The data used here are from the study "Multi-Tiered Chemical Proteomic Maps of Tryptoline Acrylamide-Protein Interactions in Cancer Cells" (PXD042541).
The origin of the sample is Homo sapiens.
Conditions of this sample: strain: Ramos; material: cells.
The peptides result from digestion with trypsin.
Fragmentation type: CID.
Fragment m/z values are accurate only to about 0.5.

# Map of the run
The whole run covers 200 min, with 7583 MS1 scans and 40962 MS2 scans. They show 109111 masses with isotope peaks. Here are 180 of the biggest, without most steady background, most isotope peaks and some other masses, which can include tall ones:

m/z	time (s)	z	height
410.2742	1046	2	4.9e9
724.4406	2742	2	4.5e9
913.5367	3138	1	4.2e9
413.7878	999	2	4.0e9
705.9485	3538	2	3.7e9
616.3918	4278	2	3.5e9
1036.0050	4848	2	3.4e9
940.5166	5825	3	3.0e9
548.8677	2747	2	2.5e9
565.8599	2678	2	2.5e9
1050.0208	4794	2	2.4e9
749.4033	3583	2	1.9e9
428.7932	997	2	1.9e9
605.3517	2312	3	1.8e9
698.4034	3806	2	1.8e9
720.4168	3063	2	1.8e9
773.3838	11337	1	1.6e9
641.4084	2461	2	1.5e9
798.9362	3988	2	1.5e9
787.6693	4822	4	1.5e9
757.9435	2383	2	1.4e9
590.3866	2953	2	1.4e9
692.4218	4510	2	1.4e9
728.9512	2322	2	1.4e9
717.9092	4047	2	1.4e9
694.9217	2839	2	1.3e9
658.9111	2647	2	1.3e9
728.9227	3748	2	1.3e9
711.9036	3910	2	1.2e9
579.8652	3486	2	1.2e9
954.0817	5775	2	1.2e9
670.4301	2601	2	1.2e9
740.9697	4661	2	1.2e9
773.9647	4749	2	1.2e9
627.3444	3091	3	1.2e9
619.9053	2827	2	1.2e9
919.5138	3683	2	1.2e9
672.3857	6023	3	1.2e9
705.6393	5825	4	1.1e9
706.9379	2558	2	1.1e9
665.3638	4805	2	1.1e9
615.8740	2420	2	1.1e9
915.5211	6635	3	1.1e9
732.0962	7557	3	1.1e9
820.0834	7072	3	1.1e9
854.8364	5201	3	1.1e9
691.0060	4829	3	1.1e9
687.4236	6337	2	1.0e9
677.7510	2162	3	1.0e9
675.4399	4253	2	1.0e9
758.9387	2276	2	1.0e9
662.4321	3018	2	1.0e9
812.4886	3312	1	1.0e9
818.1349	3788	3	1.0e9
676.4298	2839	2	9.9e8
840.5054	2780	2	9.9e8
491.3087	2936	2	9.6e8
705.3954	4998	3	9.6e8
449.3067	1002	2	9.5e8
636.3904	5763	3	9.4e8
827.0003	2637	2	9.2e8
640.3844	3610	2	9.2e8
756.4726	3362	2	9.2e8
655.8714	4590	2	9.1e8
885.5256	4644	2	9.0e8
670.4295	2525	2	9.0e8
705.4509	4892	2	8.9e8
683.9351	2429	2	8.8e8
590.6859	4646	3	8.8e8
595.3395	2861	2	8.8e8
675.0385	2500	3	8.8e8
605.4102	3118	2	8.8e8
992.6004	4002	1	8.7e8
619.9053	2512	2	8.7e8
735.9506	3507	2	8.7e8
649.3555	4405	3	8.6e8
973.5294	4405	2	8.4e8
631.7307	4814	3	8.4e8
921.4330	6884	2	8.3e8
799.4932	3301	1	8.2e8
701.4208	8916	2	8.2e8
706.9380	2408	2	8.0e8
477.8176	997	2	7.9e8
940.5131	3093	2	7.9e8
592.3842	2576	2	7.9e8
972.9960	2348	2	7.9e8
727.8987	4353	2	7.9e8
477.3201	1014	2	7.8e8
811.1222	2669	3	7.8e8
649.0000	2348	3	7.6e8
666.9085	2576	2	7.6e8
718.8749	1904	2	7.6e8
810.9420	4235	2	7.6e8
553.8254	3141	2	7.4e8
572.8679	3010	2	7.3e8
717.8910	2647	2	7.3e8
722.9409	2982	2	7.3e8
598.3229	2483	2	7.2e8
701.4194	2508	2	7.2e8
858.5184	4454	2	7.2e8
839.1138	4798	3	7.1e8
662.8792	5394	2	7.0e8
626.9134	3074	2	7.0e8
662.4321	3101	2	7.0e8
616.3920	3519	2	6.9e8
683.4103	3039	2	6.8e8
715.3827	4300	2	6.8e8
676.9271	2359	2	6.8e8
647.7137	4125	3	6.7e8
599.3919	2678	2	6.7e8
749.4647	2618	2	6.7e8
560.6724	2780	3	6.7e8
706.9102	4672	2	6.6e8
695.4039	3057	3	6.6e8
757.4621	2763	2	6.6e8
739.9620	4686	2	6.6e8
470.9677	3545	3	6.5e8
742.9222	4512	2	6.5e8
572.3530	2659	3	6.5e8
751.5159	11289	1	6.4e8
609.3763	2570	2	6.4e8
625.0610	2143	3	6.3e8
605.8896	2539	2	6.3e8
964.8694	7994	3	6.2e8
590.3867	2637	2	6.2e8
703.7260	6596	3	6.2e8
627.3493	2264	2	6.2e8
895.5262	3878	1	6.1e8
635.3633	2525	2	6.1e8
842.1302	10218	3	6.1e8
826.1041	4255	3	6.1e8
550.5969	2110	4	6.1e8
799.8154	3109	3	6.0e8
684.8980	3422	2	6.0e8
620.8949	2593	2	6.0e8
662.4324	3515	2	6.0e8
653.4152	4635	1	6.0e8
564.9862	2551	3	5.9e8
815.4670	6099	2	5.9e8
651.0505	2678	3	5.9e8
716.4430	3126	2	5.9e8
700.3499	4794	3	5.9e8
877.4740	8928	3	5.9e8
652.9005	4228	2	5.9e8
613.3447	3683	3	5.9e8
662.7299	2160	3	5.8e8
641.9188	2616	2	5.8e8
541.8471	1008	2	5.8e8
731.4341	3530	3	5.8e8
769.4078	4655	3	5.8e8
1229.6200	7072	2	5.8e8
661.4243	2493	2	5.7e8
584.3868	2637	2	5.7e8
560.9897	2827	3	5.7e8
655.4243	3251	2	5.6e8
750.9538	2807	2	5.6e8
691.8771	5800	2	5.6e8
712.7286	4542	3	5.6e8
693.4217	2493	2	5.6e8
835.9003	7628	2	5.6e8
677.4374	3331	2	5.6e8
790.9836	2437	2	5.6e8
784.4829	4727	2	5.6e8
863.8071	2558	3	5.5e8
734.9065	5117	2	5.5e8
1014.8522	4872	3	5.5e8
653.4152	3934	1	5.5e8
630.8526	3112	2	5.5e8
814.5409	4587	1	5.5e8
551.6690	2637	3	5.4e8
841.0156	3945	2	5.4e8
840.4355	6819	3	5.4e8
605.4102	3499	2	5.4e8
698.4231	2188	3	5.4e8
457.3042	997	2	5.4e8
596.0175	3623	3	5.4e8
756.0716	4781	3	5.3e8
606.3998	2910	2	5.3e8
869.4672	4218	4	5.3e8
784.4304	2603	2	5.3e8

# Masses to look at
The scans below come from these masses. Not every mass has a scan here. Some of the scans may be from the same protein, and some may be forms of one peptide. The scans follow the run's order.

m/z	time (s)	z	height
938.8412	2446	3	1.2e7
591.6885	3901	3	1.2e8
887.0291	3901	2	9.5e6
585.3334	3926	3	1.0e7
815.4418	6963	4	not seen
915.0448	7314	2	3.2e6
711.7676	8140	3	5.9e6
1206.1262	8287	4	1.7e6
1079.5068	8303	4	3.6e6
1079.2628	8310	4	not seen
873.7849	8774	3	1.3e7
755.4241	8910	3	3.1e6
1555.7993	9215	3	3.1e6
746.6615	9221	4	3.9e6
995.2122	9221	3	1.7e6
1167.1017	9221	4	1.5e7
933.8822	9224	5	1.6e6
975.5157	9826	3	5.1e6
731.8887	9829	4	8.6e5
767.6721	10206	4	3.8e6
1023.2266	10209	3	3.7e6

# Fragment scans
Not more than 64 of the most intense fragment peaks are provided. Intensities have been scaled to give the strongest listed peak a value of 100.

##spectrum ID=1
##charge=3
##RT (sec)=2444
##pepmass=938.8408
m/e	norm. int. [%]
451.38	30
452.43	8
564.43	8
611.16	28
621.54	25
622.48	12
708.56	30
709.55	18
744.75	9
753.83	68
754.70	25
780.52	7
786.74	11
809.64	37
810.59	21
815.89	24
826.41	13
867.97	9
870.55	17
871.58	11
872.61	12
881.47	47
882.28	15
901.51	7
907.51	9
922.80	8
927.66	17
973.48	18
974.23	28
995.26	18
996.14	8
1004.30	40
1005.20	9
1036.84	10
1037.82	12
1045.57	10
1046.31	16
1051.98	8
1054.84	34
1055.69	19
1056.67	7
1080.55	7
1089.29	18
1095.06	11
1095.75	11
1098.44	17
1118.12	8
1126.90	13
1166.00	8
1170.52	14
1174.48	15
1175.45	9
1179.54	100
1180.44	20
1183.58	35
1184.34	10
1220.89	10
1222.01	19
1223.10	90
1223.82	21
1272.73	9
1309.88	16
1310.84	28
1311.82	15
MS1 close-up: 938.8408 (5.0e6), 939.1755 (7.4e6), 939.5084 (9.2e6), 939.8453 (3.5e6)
Fragment matches: 451.38: y1, 452.43: y1 M+1, 564.43: y2, 611.16: y9^2, 621.54: y3, 622.48: y3 M+1, 708.56: y4, 709.55: y4 M+1, 753.83: y20^3 or y12^2, 809.64: y5, 810.59: y5 M+1, 870.55: b9, 871.58: b9 M+1, 881.47: y15^2, 922.80: y6, 1036.84: y7, 1220.89: y9, 1309.88: b14
Peptide: NTGVSPASRPSPGTPTSPSNLTSGLK(tmtpro), probability 99%
Protein: Regulation of nuclear pre-mRNA domain-containing protein 2 (RPRD2, Q5VT52)

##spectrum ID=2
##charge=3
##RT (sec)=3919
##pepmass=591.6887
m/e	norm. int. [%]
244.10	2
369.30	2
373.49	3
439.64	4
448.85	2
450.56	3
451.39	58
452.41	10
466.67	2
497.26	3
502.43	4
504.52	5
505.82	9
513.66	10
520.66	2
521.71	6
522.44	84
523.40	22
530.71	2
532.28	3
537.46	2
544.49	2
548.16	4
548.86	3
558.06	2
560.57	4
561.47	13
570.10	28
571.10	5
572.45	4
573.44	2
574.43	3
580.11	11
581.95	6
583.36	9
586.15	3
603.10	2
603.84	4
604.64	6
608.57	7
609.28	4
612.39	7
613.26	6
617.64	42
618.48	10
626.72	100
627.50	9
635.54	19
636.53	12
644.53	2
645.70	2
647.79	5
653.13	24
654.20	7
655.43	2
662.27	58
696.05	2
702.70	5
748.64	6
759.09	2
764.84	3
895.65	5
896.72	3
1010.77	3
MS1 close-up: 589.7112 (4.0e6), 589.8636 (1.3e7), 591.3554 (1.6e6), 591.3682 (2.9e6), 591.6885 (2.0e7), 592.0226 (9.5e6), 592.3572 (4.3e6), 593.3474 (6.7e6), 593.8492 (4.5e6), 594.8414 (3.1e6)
Fragment matches: 451.39: y1, 452.41: y1 M+1, 502.43: b2-H2O, 505.82: b6^2, 513.66: y6^2, 522.44: y2, 523.40: y2 M+1, 570.10: y7^2 or b7^2, 617.64: b8-H2O^2 or y3-H2O, 626.72: b8^2, 635.54: y3, 653.13: b9-H2O^2, 662.27: b9^2, 748.64: b4, 895.65: b5, 896.72: b5 M+1, 1010.77: b6
Peptide: SK(tmtpro)DIFDQLAK(tmtpro), probability 99%
Protein: DNA replication licensing factor MCM3 (MCM3, P25205)

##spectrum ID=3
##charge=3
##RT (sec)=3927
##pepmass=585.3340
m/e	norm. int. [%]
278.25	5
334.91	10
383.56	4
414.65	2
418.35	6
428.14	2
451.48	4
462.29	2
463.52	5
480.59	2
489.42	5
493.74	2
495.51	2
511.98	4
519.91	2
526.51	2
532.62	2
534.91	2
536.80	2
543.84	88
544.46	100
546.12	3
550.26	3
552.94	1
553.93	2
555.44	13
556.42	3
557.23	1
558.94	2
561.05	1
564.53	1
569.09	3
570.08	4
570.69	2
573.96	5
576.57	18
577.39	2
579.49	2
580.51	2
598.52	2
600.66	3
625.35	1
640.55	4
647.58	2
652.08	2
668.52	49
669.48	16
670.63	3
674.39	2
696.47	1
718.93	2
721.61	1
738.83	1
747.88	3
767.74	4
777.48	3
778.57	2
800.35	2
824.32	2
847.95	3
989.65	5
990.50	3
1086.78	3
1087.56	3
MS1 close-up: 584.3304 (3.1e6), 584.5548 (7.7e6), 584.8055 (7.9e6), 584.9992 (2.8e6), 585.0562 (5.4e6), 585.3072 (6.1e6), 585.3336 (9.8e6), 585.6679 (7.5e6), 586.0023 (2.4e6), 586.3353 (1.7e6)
Fragment matches: 278.25: b2^2, 334.91: b3^2, 418.35: b1, 489.42: b6^2, 543.84: y10^2, 546.12: b7^2, 555.44: b2, 556.42: b2 M+1, 600.66: y11^2, 640.55: a3, 668.52: b3, 669.48: b3 M+1, 777.48: y7, 989.65: y9, 990.50: y9 M+1, 1086.78: y10
Peptide: (tmtpro)-LHLPPDLSDTVSR, probability 99%
Protein: Elongator complex protein 4 (ELP4, Q96EB1)

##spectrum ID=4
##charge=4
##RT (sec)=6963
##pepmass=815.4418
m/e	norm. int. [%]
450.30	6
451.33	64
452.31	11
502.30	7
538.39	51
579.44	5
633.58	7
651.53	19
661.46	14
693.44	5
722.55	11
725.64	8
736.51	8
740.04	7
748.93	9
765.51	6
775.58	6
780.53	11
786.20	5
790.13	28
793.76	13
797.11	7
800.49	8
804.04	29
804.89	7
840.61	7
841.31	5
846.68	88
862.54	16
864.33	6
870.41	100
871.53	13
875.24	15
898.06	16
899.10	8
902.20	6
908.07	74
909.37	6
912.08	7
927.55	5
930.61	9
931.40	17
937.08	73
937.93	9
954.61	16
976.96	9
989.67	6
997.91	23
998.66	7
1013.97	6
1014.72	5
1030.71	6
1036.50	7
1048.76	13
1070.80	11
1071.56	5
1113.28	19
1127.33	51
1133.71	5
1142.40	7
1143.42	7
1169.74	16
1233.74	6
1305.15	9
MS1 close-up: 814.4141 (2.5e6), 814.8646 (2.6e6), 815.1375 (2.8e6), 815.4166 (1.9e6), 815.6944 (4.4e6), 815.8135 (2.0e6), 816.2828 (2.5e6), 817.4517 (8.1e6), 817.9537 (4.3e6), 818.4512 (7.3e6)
Fragment matches: 451.33: y1, 452.31: y1 M+1, 538.39: y2, 633.58: y3-H2O, 651.53: y3, 722.55: y4, 725.64: b10^2, 775.58: y5-H2O, 790.13: b11^2, 912.08: b13^2, 1048.76: b16^2, 1113.28: b17^2, 1169.74: b18^2, 1233.74: b8, 1305.15: b21^2
Peptide: (tmtpro)-LTESINRDSEEPFSSVEIQAALSK(tmtpro), probability 99%
Protein: DNA replication licensing factor MCM3 (MCM3, P25205)

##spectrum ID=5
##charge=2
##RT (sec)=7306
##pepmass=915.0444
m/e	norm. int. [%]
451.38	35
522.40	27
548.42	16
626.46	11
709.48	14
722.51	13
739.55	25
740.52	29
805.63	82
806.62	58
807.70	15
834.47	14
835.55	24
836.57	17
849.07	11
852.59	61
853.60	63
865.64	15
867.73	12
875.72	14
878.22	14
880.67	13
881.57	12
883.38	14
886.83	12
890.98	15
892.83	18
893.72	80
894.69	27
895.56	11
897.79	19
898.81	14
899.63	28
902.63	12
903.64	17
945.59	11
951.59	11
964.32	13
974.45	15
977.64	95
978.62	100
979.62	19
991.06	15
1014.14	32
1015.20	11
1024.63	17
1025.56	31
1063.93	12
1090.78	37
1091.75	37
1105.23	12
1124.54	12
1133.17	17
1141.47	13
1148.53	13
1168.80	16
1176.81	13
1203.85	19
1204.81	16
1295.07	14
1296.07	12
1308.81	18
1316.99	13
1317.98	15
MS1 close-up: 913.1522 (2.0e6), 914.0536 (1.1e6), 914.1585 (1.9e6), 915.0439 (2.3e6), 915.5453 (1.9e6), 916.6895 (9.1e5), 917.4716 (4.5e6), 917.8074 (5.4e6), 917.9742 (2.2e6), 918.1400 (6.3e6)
Fragment matches: 451.38: y1, 522.40: y2, 626.46: b6, 722.51: b7-NH3, 739.55: b7, 805.63: y5, 835.55: b8-NH3, 836.57: b8-NH3 M+1, 852.59: b8, 886.83: y14^2, 902.63: y6-H2O, 903.64: y6-NH3, 977.64: y7, 1024.63: b10, 1090.78: y8, 1203.85: y9, 1204.81: y9 M+1, 1316.99: y10
Peptide: GDINILLIGDPSVAK(tmtpro), probability 99%
Protein: DNA replication licensing factor MCM3 (MCM3, P25205)

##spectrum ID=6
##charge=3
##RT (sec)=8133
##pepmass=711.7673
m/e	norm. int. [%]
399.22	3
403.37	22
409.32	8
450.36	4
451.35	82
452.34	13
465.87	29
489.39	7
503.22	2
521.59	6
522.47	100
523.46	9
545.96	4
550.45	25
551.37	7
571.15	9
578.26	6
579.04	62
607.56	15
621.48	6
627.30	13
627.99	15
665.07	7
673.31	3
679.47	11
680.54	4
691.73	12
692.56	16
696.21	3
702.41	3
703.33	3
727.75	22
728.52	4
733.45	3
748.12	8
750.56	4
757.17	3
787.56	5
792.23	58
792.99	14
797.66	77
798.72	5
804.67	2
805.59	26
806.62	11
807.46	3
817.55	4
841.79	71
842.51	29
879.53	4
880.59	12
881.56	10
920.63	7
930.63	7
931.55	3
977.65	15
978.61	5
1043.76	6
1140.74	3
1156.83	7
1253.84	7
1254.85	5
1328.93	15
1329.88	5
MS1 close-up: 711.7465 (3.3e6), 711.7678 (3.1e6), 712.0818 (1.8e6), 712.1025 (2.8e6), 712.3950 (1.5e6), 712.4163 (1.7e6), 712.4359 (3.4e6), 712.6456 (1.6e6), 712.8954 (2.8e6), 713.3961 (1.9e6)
Compared with scan 5, the neutral mass is about 304.21 Da heavier. Shared peaks include that scan's y1, y2, y5 and y7. Moved by the same mass: that scan's b6 to 930.63, b7 to 1043.76, b8 to 1156.83, b10 to 1328.93.
Fragment matches: 403.37: y5^2, 451.35: y1, 452.34: y1 M+1, 465.87: b6^2, 489.39: y7^2, 522.47: y2, 523.46: y2 M+1, 545.96: y8^2, 579.04: b8^2, 607.56: b9^2, 621.48: y3, 665.07: b10^2, 748.12: b12-H2O^2, 757.17: b12^2, 787.56: y5-H2O, 797.66: b13-H2O^2, 805.59: y5, 817.55: b5, 841.79: b14^2, 920.63: y6, 930.63: b6, 931.55: b6 M+1, 977.65: y7, 978.61: y7 M+1, 1043.76: b7, 1156.83: b8, 1328.93: b10, 1329.88: b10 M+1
Peptide: (tmtpro)-GDINILLIGDPSVAK(tmtpro), probability 99%
Protein: DNA replication licensing factor MCM3 (MCM3, P25205)

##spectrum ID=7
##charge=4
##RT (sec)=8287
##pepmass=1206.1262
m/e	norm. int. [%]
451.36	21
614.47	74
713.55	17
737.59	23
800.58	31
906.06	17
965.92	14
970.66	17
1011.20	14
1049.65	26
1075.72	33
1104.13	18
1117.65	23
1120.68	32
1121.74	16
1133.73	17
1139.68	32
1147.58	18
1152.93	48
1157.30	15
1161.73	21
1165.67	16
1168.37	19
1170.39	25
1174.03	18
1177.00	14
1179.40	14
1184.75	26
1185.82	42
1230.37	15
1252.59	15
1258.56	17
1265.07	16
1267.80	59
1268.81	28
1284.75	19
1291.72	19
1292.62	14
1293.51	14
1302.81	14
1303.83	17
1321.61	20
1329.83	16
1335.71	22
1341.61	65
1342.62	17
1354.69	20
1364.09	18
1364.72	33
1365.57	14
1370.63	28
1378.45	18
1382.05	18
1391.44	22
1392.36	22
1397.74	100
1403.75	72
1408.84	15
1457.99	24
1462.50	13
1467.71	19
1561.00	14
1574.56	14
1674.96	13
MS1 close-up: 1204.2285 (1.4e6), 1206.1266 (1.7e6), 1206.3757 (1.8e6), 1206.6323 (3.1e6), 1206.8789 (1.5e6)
Fragment matches: 451.36: y1, 614.47: y2, 713.55: y3, 800.58: y4, 970.66: y6, 1049.65: b9, 1120.68: b10, 1121.74: b10 M+1, 1133.73: y7, 1185.82: y26^3, 1258.56: y28^3, 1267.80: b11, 1268.81: b11 M+1, 1291.72: y29^3, 1341.61: b33^3, 1364.72: b12, 1365.57: b12 M+1, 1370.63: b34^3, 1382.05: b22^2, 1403.75: b35^3, 1457.99: b36^3, 1467.71: y20^2
Peptide: RYSDLTTLVAFPSSSVYPTK(tmtpro)DEENNPLETEYGLSVYK(tmtpro), probability 90%
Protein: DNA replication licensing factor MCM3 (MCM3, P25205)

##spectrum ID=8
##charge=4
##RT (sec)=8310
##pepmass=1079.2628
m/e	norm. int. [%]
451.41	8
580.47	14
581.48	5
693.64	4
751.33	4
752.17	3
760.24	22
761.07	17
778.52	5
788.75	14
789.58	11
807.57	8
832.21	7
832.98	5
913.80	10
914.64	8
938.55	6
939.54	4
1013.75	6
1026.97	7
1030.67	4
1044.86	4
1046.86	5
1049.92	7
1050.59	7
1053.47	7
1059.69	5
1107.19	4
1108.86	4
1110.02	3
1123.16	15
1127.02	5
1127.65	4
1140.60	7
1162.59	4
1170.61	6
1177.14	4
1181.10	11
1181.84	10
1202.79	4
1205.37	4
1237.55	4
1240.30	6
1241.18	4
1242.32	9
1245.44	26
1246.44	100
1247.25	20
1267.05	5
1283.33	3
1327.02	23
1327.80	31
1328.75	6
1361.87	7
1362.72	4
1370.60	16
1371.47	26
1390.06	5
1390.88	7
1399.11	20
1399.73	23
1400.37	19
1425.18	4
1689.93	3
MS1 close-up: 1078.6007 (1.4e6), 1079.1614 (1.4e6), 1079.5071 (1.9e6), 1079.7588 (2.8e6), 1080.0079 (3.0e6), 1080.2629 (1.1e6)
Fragment matches: 451.41: y1, 580.47: y2, 581.48: y2 M+1, 693.64: y3, 760.24: y11^2, 788.75: y12^2, 807.57: y4, 913.80: y14^2, 938.55: y5, 939.54: y5 M+1, 1107.19: b15^2, 1140.60: y7, 1162.59: b7, 1245.44: b17^2, 1327.02: b18^2, 1390.88: y21^2
Peptide: (tmtpro)-FYPDTSFQEDEDYRDFEYSGPPPSAMMNLEK(tmtpro), probability 90%
Protein: Regulation of nuclear pre-mRNA domain-containing protein 2 (RPRD2, Q5VT52)

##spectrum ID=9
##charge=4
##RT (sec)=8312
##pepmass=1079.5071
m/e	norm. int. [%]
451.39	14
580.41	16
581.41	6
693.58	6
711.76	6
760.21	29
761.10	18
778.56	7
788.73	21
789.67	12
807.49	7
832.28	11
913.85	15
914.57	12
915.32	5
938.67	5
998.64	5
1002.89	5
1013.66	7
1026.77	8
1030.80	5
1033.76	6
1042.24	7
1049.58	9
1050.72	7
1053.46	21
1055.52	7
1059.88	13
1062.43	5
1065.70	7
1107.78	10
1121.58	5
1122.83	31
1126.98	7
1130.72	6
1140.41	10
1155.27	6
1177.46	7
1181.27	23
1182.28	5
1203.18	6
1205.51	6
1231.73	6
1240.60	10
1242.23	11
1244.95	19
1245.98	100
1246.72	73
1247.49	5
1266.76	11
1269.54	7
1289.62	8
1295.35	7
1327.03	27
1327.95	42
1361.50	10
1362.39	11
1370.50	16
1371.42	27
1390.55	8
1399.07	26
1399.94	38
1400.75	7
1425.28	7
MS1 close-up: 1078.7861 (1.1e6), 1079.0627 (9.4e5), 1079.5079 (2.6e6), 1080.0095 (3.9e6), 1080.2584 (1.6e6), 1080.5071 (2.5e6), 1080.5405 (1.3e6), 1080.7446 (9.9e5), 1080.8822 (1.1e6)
Fragment matches: 451.39: y1, 580.41: y2, 581.41: y2 M+1, 693.58: y3, 760.21: y11^2, 788.73: y12^2, 807.49: y4, 832.28: y13^2 or b11^2, 938.67: y5, 1049.58: b14^2, 1140.41: y7, 1244.95: b17^2, 1327.03: b18^2, 1370.50: b19^2, 1399.07: b20^2
Peptide: (tmtpro)-FYPDTSFQEDEDYRDFEYSGPPPSAMMNLEK(tmtpro) at M+1, probability 80%; else (tmtpro)-FYPDTSFQ(deam)EDEDYRDFEYSGPPPSAMMNLEK(tmtpro), probability 5%; else something unlisted, probability 15%
Protein: Regulation of nuclear pre-mRNA domain-containing protein 2 (RPRD2, Q5VT52)

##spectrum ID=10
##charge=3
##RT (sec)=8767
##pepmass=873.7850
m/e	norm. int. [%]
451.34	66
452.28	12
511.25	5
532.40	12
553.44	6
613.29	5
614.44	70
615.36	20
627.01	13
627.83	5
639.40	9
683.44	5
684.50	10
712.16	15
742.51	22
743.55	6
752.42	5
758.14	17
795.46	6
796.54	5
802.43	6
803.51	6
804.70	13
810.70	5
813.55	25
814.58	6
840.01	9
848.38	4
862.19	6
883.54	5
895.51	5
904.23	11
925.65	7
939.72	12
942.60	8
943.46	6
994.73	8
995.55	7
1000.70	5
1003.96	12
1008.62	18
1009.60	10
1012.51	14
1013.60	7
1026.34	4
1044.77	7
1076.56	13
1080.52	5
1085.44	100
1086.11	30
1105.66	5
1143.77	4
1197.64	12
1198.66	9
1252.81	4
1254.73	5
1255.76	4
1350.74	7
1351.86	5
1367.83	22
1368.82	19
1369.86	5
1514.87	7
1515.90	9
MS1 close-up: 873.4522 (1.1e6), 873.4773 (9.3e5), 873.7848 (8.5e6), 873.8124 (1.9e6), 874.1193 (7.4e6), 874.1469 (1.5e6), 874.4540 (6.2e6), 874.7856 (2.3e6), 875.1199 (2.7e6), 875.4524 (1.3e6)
Fragment matches: 451.34: y1, 614.44: y2, 615.36: y2 M+1, 627.01: y7^2, 683.44: y8^2, 684.50: b14^2, 712.16: y9^2, 742.51: y3, 743.55: y3 M+1, 752.42: b8-H2O, 758.14: b15^2, 804.70: y11^2, 813.55: y4, 814.58: y4 M+1, 883.54: b9, 904.23: b17^2, 939.72: b18^2, 942.60: y5, 943.46: y5 M+1, 994.73: b19-H2O^2, 1003.96: b19^2, 1012.51: b10, 1013.60: b10 M+1, 1085.44: b20^2, 1105.66: y6, 1197.64: b12, 1198.66: b12 M+1, 1252.81: y7, 1254.73: b13, 1255.76: b13 M+1, 1350.74: b14-NH3, 1351.86: b14-NH3 M+1, 1367.83: b14, 1368.82: b14 M+1, 1514.87: b15
Peptide: NGPSLTEALENAGIFYEAQYK(tmtpro), probability 99%
Protein: Regulation of nuclear pre-mRNA domain-containing protein 2 (RPRD2, Q5VT52)

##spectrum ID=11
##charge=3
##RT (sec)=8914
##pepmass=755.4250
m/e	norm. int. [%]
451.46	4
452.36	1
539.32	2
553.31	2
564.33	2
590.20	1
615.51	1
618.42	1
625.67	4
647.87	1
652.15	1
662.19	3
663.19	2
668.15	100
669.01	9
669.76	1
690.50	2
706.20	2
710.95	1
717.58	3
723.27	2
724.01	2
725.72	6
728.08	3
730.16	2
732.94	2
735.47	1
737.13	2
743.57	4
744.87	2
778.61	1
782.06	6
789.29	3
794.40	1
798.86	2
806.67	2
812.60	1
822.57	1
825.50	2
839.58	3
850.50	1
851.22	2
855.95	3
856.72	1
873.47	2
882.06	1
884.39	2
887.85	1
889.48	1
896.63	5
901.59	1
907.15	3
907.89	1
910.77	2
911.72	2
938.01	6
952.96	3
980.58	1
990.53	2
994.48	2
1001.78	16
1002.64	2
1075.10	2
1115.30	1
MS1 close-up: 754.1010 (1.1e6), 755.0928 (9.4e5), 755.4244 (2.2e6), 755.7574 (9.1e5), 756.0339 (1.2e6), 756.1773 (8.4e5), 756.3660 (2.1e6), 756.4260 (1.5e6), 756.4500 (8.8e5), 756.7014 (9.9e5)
Fragment matches: -
Peptide: no peptide assigned

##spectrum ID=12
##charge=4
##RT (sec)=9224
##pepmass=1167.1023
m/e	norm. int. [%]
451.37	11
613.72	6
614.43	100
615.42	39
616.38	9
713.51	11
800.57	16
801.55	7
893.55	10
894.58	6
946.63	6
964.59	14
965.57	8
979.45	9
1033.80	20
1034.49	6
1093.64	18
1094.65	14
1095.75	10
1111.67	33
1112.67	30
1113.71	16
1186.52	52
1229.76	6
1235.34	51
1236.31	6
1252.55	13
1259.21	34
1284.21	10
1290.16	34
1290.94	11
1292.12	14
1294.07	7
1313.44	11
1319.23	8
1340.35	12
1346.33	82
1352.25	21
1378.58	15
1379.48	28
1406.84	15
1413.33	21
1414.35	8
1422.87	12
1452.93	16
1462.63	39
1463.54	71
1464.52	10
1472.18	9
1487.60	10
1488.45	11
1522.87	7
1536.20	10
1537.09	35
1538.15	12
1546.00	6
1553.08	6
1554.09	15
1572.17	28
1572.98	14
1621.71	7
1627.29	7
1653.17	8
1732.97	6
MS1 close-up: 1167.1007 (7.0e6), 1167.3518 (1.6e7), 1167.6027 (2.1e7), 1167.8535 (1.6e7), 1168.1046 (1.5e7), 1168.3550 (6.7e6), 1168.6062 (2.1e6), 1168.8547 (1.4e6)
Against scan 7, the neutral mass is about 156.10 Da lighter. The peaks in common include scan 7's y1, y2, y3 and y4. Moved by the same mass: scan 7's b9 to 893.55 (b8 here), b10 to 964.59 (b9 here), b11 to 1111.67 (b10 here).
Fragment matches: 451.37: y1, 614.43: y2, 615.42: y2 M+1, 713.51: y3, 800.57: y4, 801.55: y4 M+1, 893.55: b8, 894.58: b8 M+1, 964.59: b9, 1093.64: b10-H2O, 1094.65: b10-H2O M+1, 1111.67: b10
Peptide: YSDLTTLVAFPSSSVYPTK(tmtpro)DEENNPLETEYGLSVYK(tmtpro), probability 90%
Protein: DNA replication licensing factor MCM3 (MCM3, P25205)

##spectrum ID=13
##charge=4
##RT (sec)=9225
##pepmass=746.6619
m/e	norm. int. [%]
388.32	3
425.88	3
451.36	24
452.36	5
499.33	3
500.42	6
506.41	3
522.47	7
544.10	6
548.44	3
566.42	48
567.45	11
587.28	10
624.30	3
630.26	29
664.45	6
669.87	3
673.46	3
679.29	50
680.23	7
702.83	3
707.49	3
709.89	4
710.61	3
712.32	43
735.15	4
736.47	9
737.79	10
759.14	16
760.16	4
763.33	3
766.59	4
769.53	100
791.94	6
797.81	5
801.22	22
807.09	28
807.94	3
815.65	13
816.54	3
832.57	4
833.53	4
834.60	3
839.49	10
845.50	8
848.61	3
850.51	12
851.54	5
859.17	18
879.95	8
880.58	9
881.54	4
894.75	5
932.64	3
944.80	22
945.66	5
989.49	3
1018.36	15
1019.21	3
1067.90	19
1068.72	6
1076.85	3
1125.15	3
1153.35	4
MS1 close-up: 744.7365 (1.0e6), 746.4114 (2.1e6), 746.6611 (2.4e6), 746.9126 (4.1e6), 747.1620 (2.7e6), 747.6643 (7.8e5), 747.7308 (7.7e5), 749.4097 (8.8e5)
Fragment matches: 451.36: y1, 452.36: y1 M+1, 566.42: y2, 567.45: y2 M+1, 679.29: y3, 680.23: y3 M+1, 736.47: y4, 759.14: b8^2 or y15^3, 815.65: b9^2, 832.57: y5-H2O, 833.53: y5-NH3, 839.49: b4, 850.51: y5, 851.54: y5 M+1, 879.95: b10^2, 944.80: b11^2, 1018.36: b12^2, 1067.90: b13^2
Peptide: (tmtpro)-EFEEASSK(tmtpro)LEEFVNGLDK(tmtpro), probability 99%
Protein: Regulation of nuclear pre-mRNA domain-containing protein 2 (RPRD2, Q5VT52)

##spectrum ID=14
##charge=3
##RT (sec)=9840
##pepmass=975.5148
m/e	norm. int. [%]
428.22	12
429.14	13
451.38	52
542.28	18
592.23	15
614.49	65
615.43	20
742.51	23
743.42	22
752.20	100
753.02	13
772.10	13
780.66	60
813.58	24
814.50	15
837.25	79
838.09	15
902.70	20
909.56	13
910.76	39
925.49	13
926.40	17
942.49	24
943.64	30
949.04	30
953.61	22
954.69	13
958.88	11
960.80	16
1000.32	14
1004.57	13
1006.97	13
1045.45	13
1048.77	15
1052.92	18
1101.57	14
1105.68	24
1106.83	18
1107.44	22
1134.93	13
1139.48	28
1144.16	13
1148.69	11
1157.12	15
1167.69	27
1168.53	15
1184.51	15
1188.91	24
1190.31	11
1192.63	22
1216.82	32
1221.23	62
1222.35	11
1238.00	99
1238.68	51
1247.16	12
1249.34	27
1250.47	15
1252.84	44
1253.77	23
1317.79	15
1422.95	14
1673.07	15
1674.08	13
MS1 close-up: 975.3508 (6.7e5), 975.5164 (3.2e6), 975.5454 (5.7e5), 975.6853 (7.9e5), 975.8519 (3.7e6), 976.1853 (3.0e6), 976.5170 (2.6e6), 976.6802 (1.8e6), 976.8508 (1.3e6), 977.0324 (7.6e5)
Against scan 10, the neutral mass is about 305.19 Da heavier. The peaks in common include that scan's y1, y2, y3, y4, y5, y6 and y7. Moved by the same mass, divided by the ion's charge: that scan's b10 to 1317.79, b14 to 1673.07, b14^2 to 837.25, b15^2 to 910.76, b20^2 to 1238.00.
Fragment matches: 451.38: y1, 614.49: y2, 615.43: y2 M+1, 742.51: y3, 752.20: b12^2, 780.66: b13^2, 813.58: y4, 814.50: y4 M+1, 837.25: b14^2, 910.76: b15^2, 925.49: y13^2 or y5-NH3, 942.49: y5, 1004.57: b7, 1105.68: y6, 1106.83: y6 M+1, 1238.00: b20^2, 1252.84: y7, 1253.77: y7 M+1, 1317.79: b10, 1422.95: y9, 1673.07: b14, 1674.08: b14 M+1
Peptide: (tmtpro)-N(deam)GPSLTEALENAGIFYEAQYK(tmtpro), probability 90%
Protein: Regulation of nuclear pre-mRNA domain-containing protein 2 (RPRD2, Q5VT52)

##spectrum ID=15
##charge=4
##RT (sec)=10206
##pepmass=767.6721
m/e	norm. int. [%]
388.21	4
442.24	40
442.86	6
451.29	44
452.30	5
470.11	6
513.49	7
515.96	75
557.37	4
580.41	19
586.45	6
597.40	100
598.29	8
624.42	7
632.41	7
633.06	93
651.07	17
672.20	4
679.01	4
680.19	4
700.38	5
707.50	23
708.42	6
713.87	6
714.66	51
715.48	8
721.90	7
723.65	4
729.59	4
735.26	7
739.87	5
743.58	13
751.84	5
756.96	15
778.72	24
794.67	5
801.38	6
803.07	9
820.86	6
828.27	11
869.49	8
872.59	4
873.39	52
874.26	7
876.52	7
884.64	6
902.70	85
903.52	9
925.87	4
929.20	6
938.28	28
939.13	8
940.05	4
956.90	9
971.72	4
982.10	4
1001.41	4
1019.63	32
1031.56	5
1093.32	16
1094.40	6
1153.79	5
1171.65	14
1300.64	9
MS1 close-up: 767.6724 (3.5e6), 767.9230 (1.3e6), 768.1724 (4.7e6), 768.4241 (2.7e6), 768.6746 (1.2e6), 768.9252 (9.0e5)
Fragment matches: 442.24: y2^2, 451.29: y1, 452.30: y1 M+1, 515.96: y3^2, 557.37: b5, 586.45: b11^2, 597.40: y4^2, 633.06: y5^2 or y10^3, 651.07: b12^2, 707.50: b13^2, 714.66: y6^2, 743.58: b7, 756.96: b14^2, 778.72: y7^2, 828.27: y8^2, 872.59: b8, 884.64: y9^2, 902.70: b16^2, 938.28: b17^2, 956.90: y19^3, 1001.41: b9, 1019.63: b18^2, 1093.32: b19^2, 1171.65: b11, 1300.64: b12
Peptide: TVDLQDAEEAVELVQYAYFK(tmtpro)K(tmtpro), probability 99%
Protein: DNA replication licensing factor MCM3 (MCM3, P25205)

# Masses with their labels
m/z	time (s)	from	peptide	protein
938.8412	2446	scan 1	NTGVSPASRPSPGTPTSPSNLTSGLK(tmtpro)	RPRD2
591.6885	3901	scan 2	SK(tmtpro)DIFDQLAK(tmtpro)	MCM3
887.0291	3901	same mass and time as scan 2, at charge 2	SK(tmtpro)DIFDQLAK(tmtpro)	MCM3
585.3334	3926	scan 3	(tmtpro)-LHLPPDLSDTVSR	ELP4
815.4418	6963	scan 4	(tmtpro)-LTESINRDSEEPFSSVEIQAALSK(tmtpro)	MCM3
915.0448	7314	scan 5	GDINILLIGDPSVAK(tmtpro)	MCM3
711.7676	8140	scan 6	(tmtpro)-GDINILLIGDPSVAK(tmtpro)	MCM3
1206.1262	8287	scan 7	RYSDLTTLVAFPSSSVYPTK(tmtpro)DEENNPLETEYGLSVYK(tmtpro)	MCM3
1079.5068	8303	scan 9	(tmtpro)-FYPDTSFQEDEDYRDFEYSGPPPSAMMNLEK(tmtpro) at M+1 (uncertain)	RPRD2
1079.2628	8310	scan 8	(tmtpro)-FYPDTSFQEDEDYRDFEYSGPPPSAMMNLEK(tmtpro)	RPRD2
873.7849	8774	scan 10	NGPSLTEALENAGIFYEAQYK(tmtpro)	RPRD2
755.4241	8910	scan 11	unknown	-
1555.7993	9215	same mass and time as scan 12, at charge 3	YSDLTTLVAFPSSSVYPTK(tmtpro)DEENNPLETEYGLSVYK(tmtpro)	MCM3
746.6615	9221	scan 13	(tmtpro)-EFEEASSK(tmtpro)LEEFVNGLDK(tmtpro)	RPRD2
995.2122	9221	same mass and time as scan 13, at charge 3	(tmtpro)-EFEEASSK(tmtpro)LEEFVNGLDK(tmtpro)	RPRD2
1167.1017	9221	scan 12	YSDLTTLVAFPSSSVYPTK(tmtpro)DEENNPLETEYGLSVYK(tmtpro)	MCM3
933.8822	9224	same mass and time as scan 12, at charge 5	YSDLTTLVAFPSSSVYPTK(tmtpro)DEENNPLETEYGLSVYK(tmtpro)	MCM3
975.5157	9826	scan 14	(tmtpro)-N(deam)GPSLTEALENAGIFYEAQYK(tmtpro)	RPRD2
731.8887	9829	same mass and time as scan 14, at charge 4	(tmtpro)-N(deam)GPSLTEALENAGIFYEAQYK(tmtpro)	RPRD2
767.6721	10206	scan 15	TVDLQDAEEAVELVQYAYFK(tmtpro)K(tmtpro)	MCM3
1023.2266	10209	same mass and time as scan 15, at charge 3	TVDLQDAEEAVELVQYAYFK(tmtpro)K(tmtpro)	MCM3

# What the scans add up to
- Scans 1, 8, 9, 10, 13 and 14: 4 peptides of Regulation of nuclear pre-mRNA domain-containing protein 2 (RPRD2, Q5VT52). These scans cover residues 242-259, 263-283, 469-494 and 821-851 of its 1461 residues.
- Scans 2, 4, 5, 6, 7, 12 and 15: 6 peptides of DNA replication licensing factor MCM3 (MCM3, P25205). These scans cover residues 158-194, 292-301, 337-351, 636-656 and 768-791 of its 808 residues.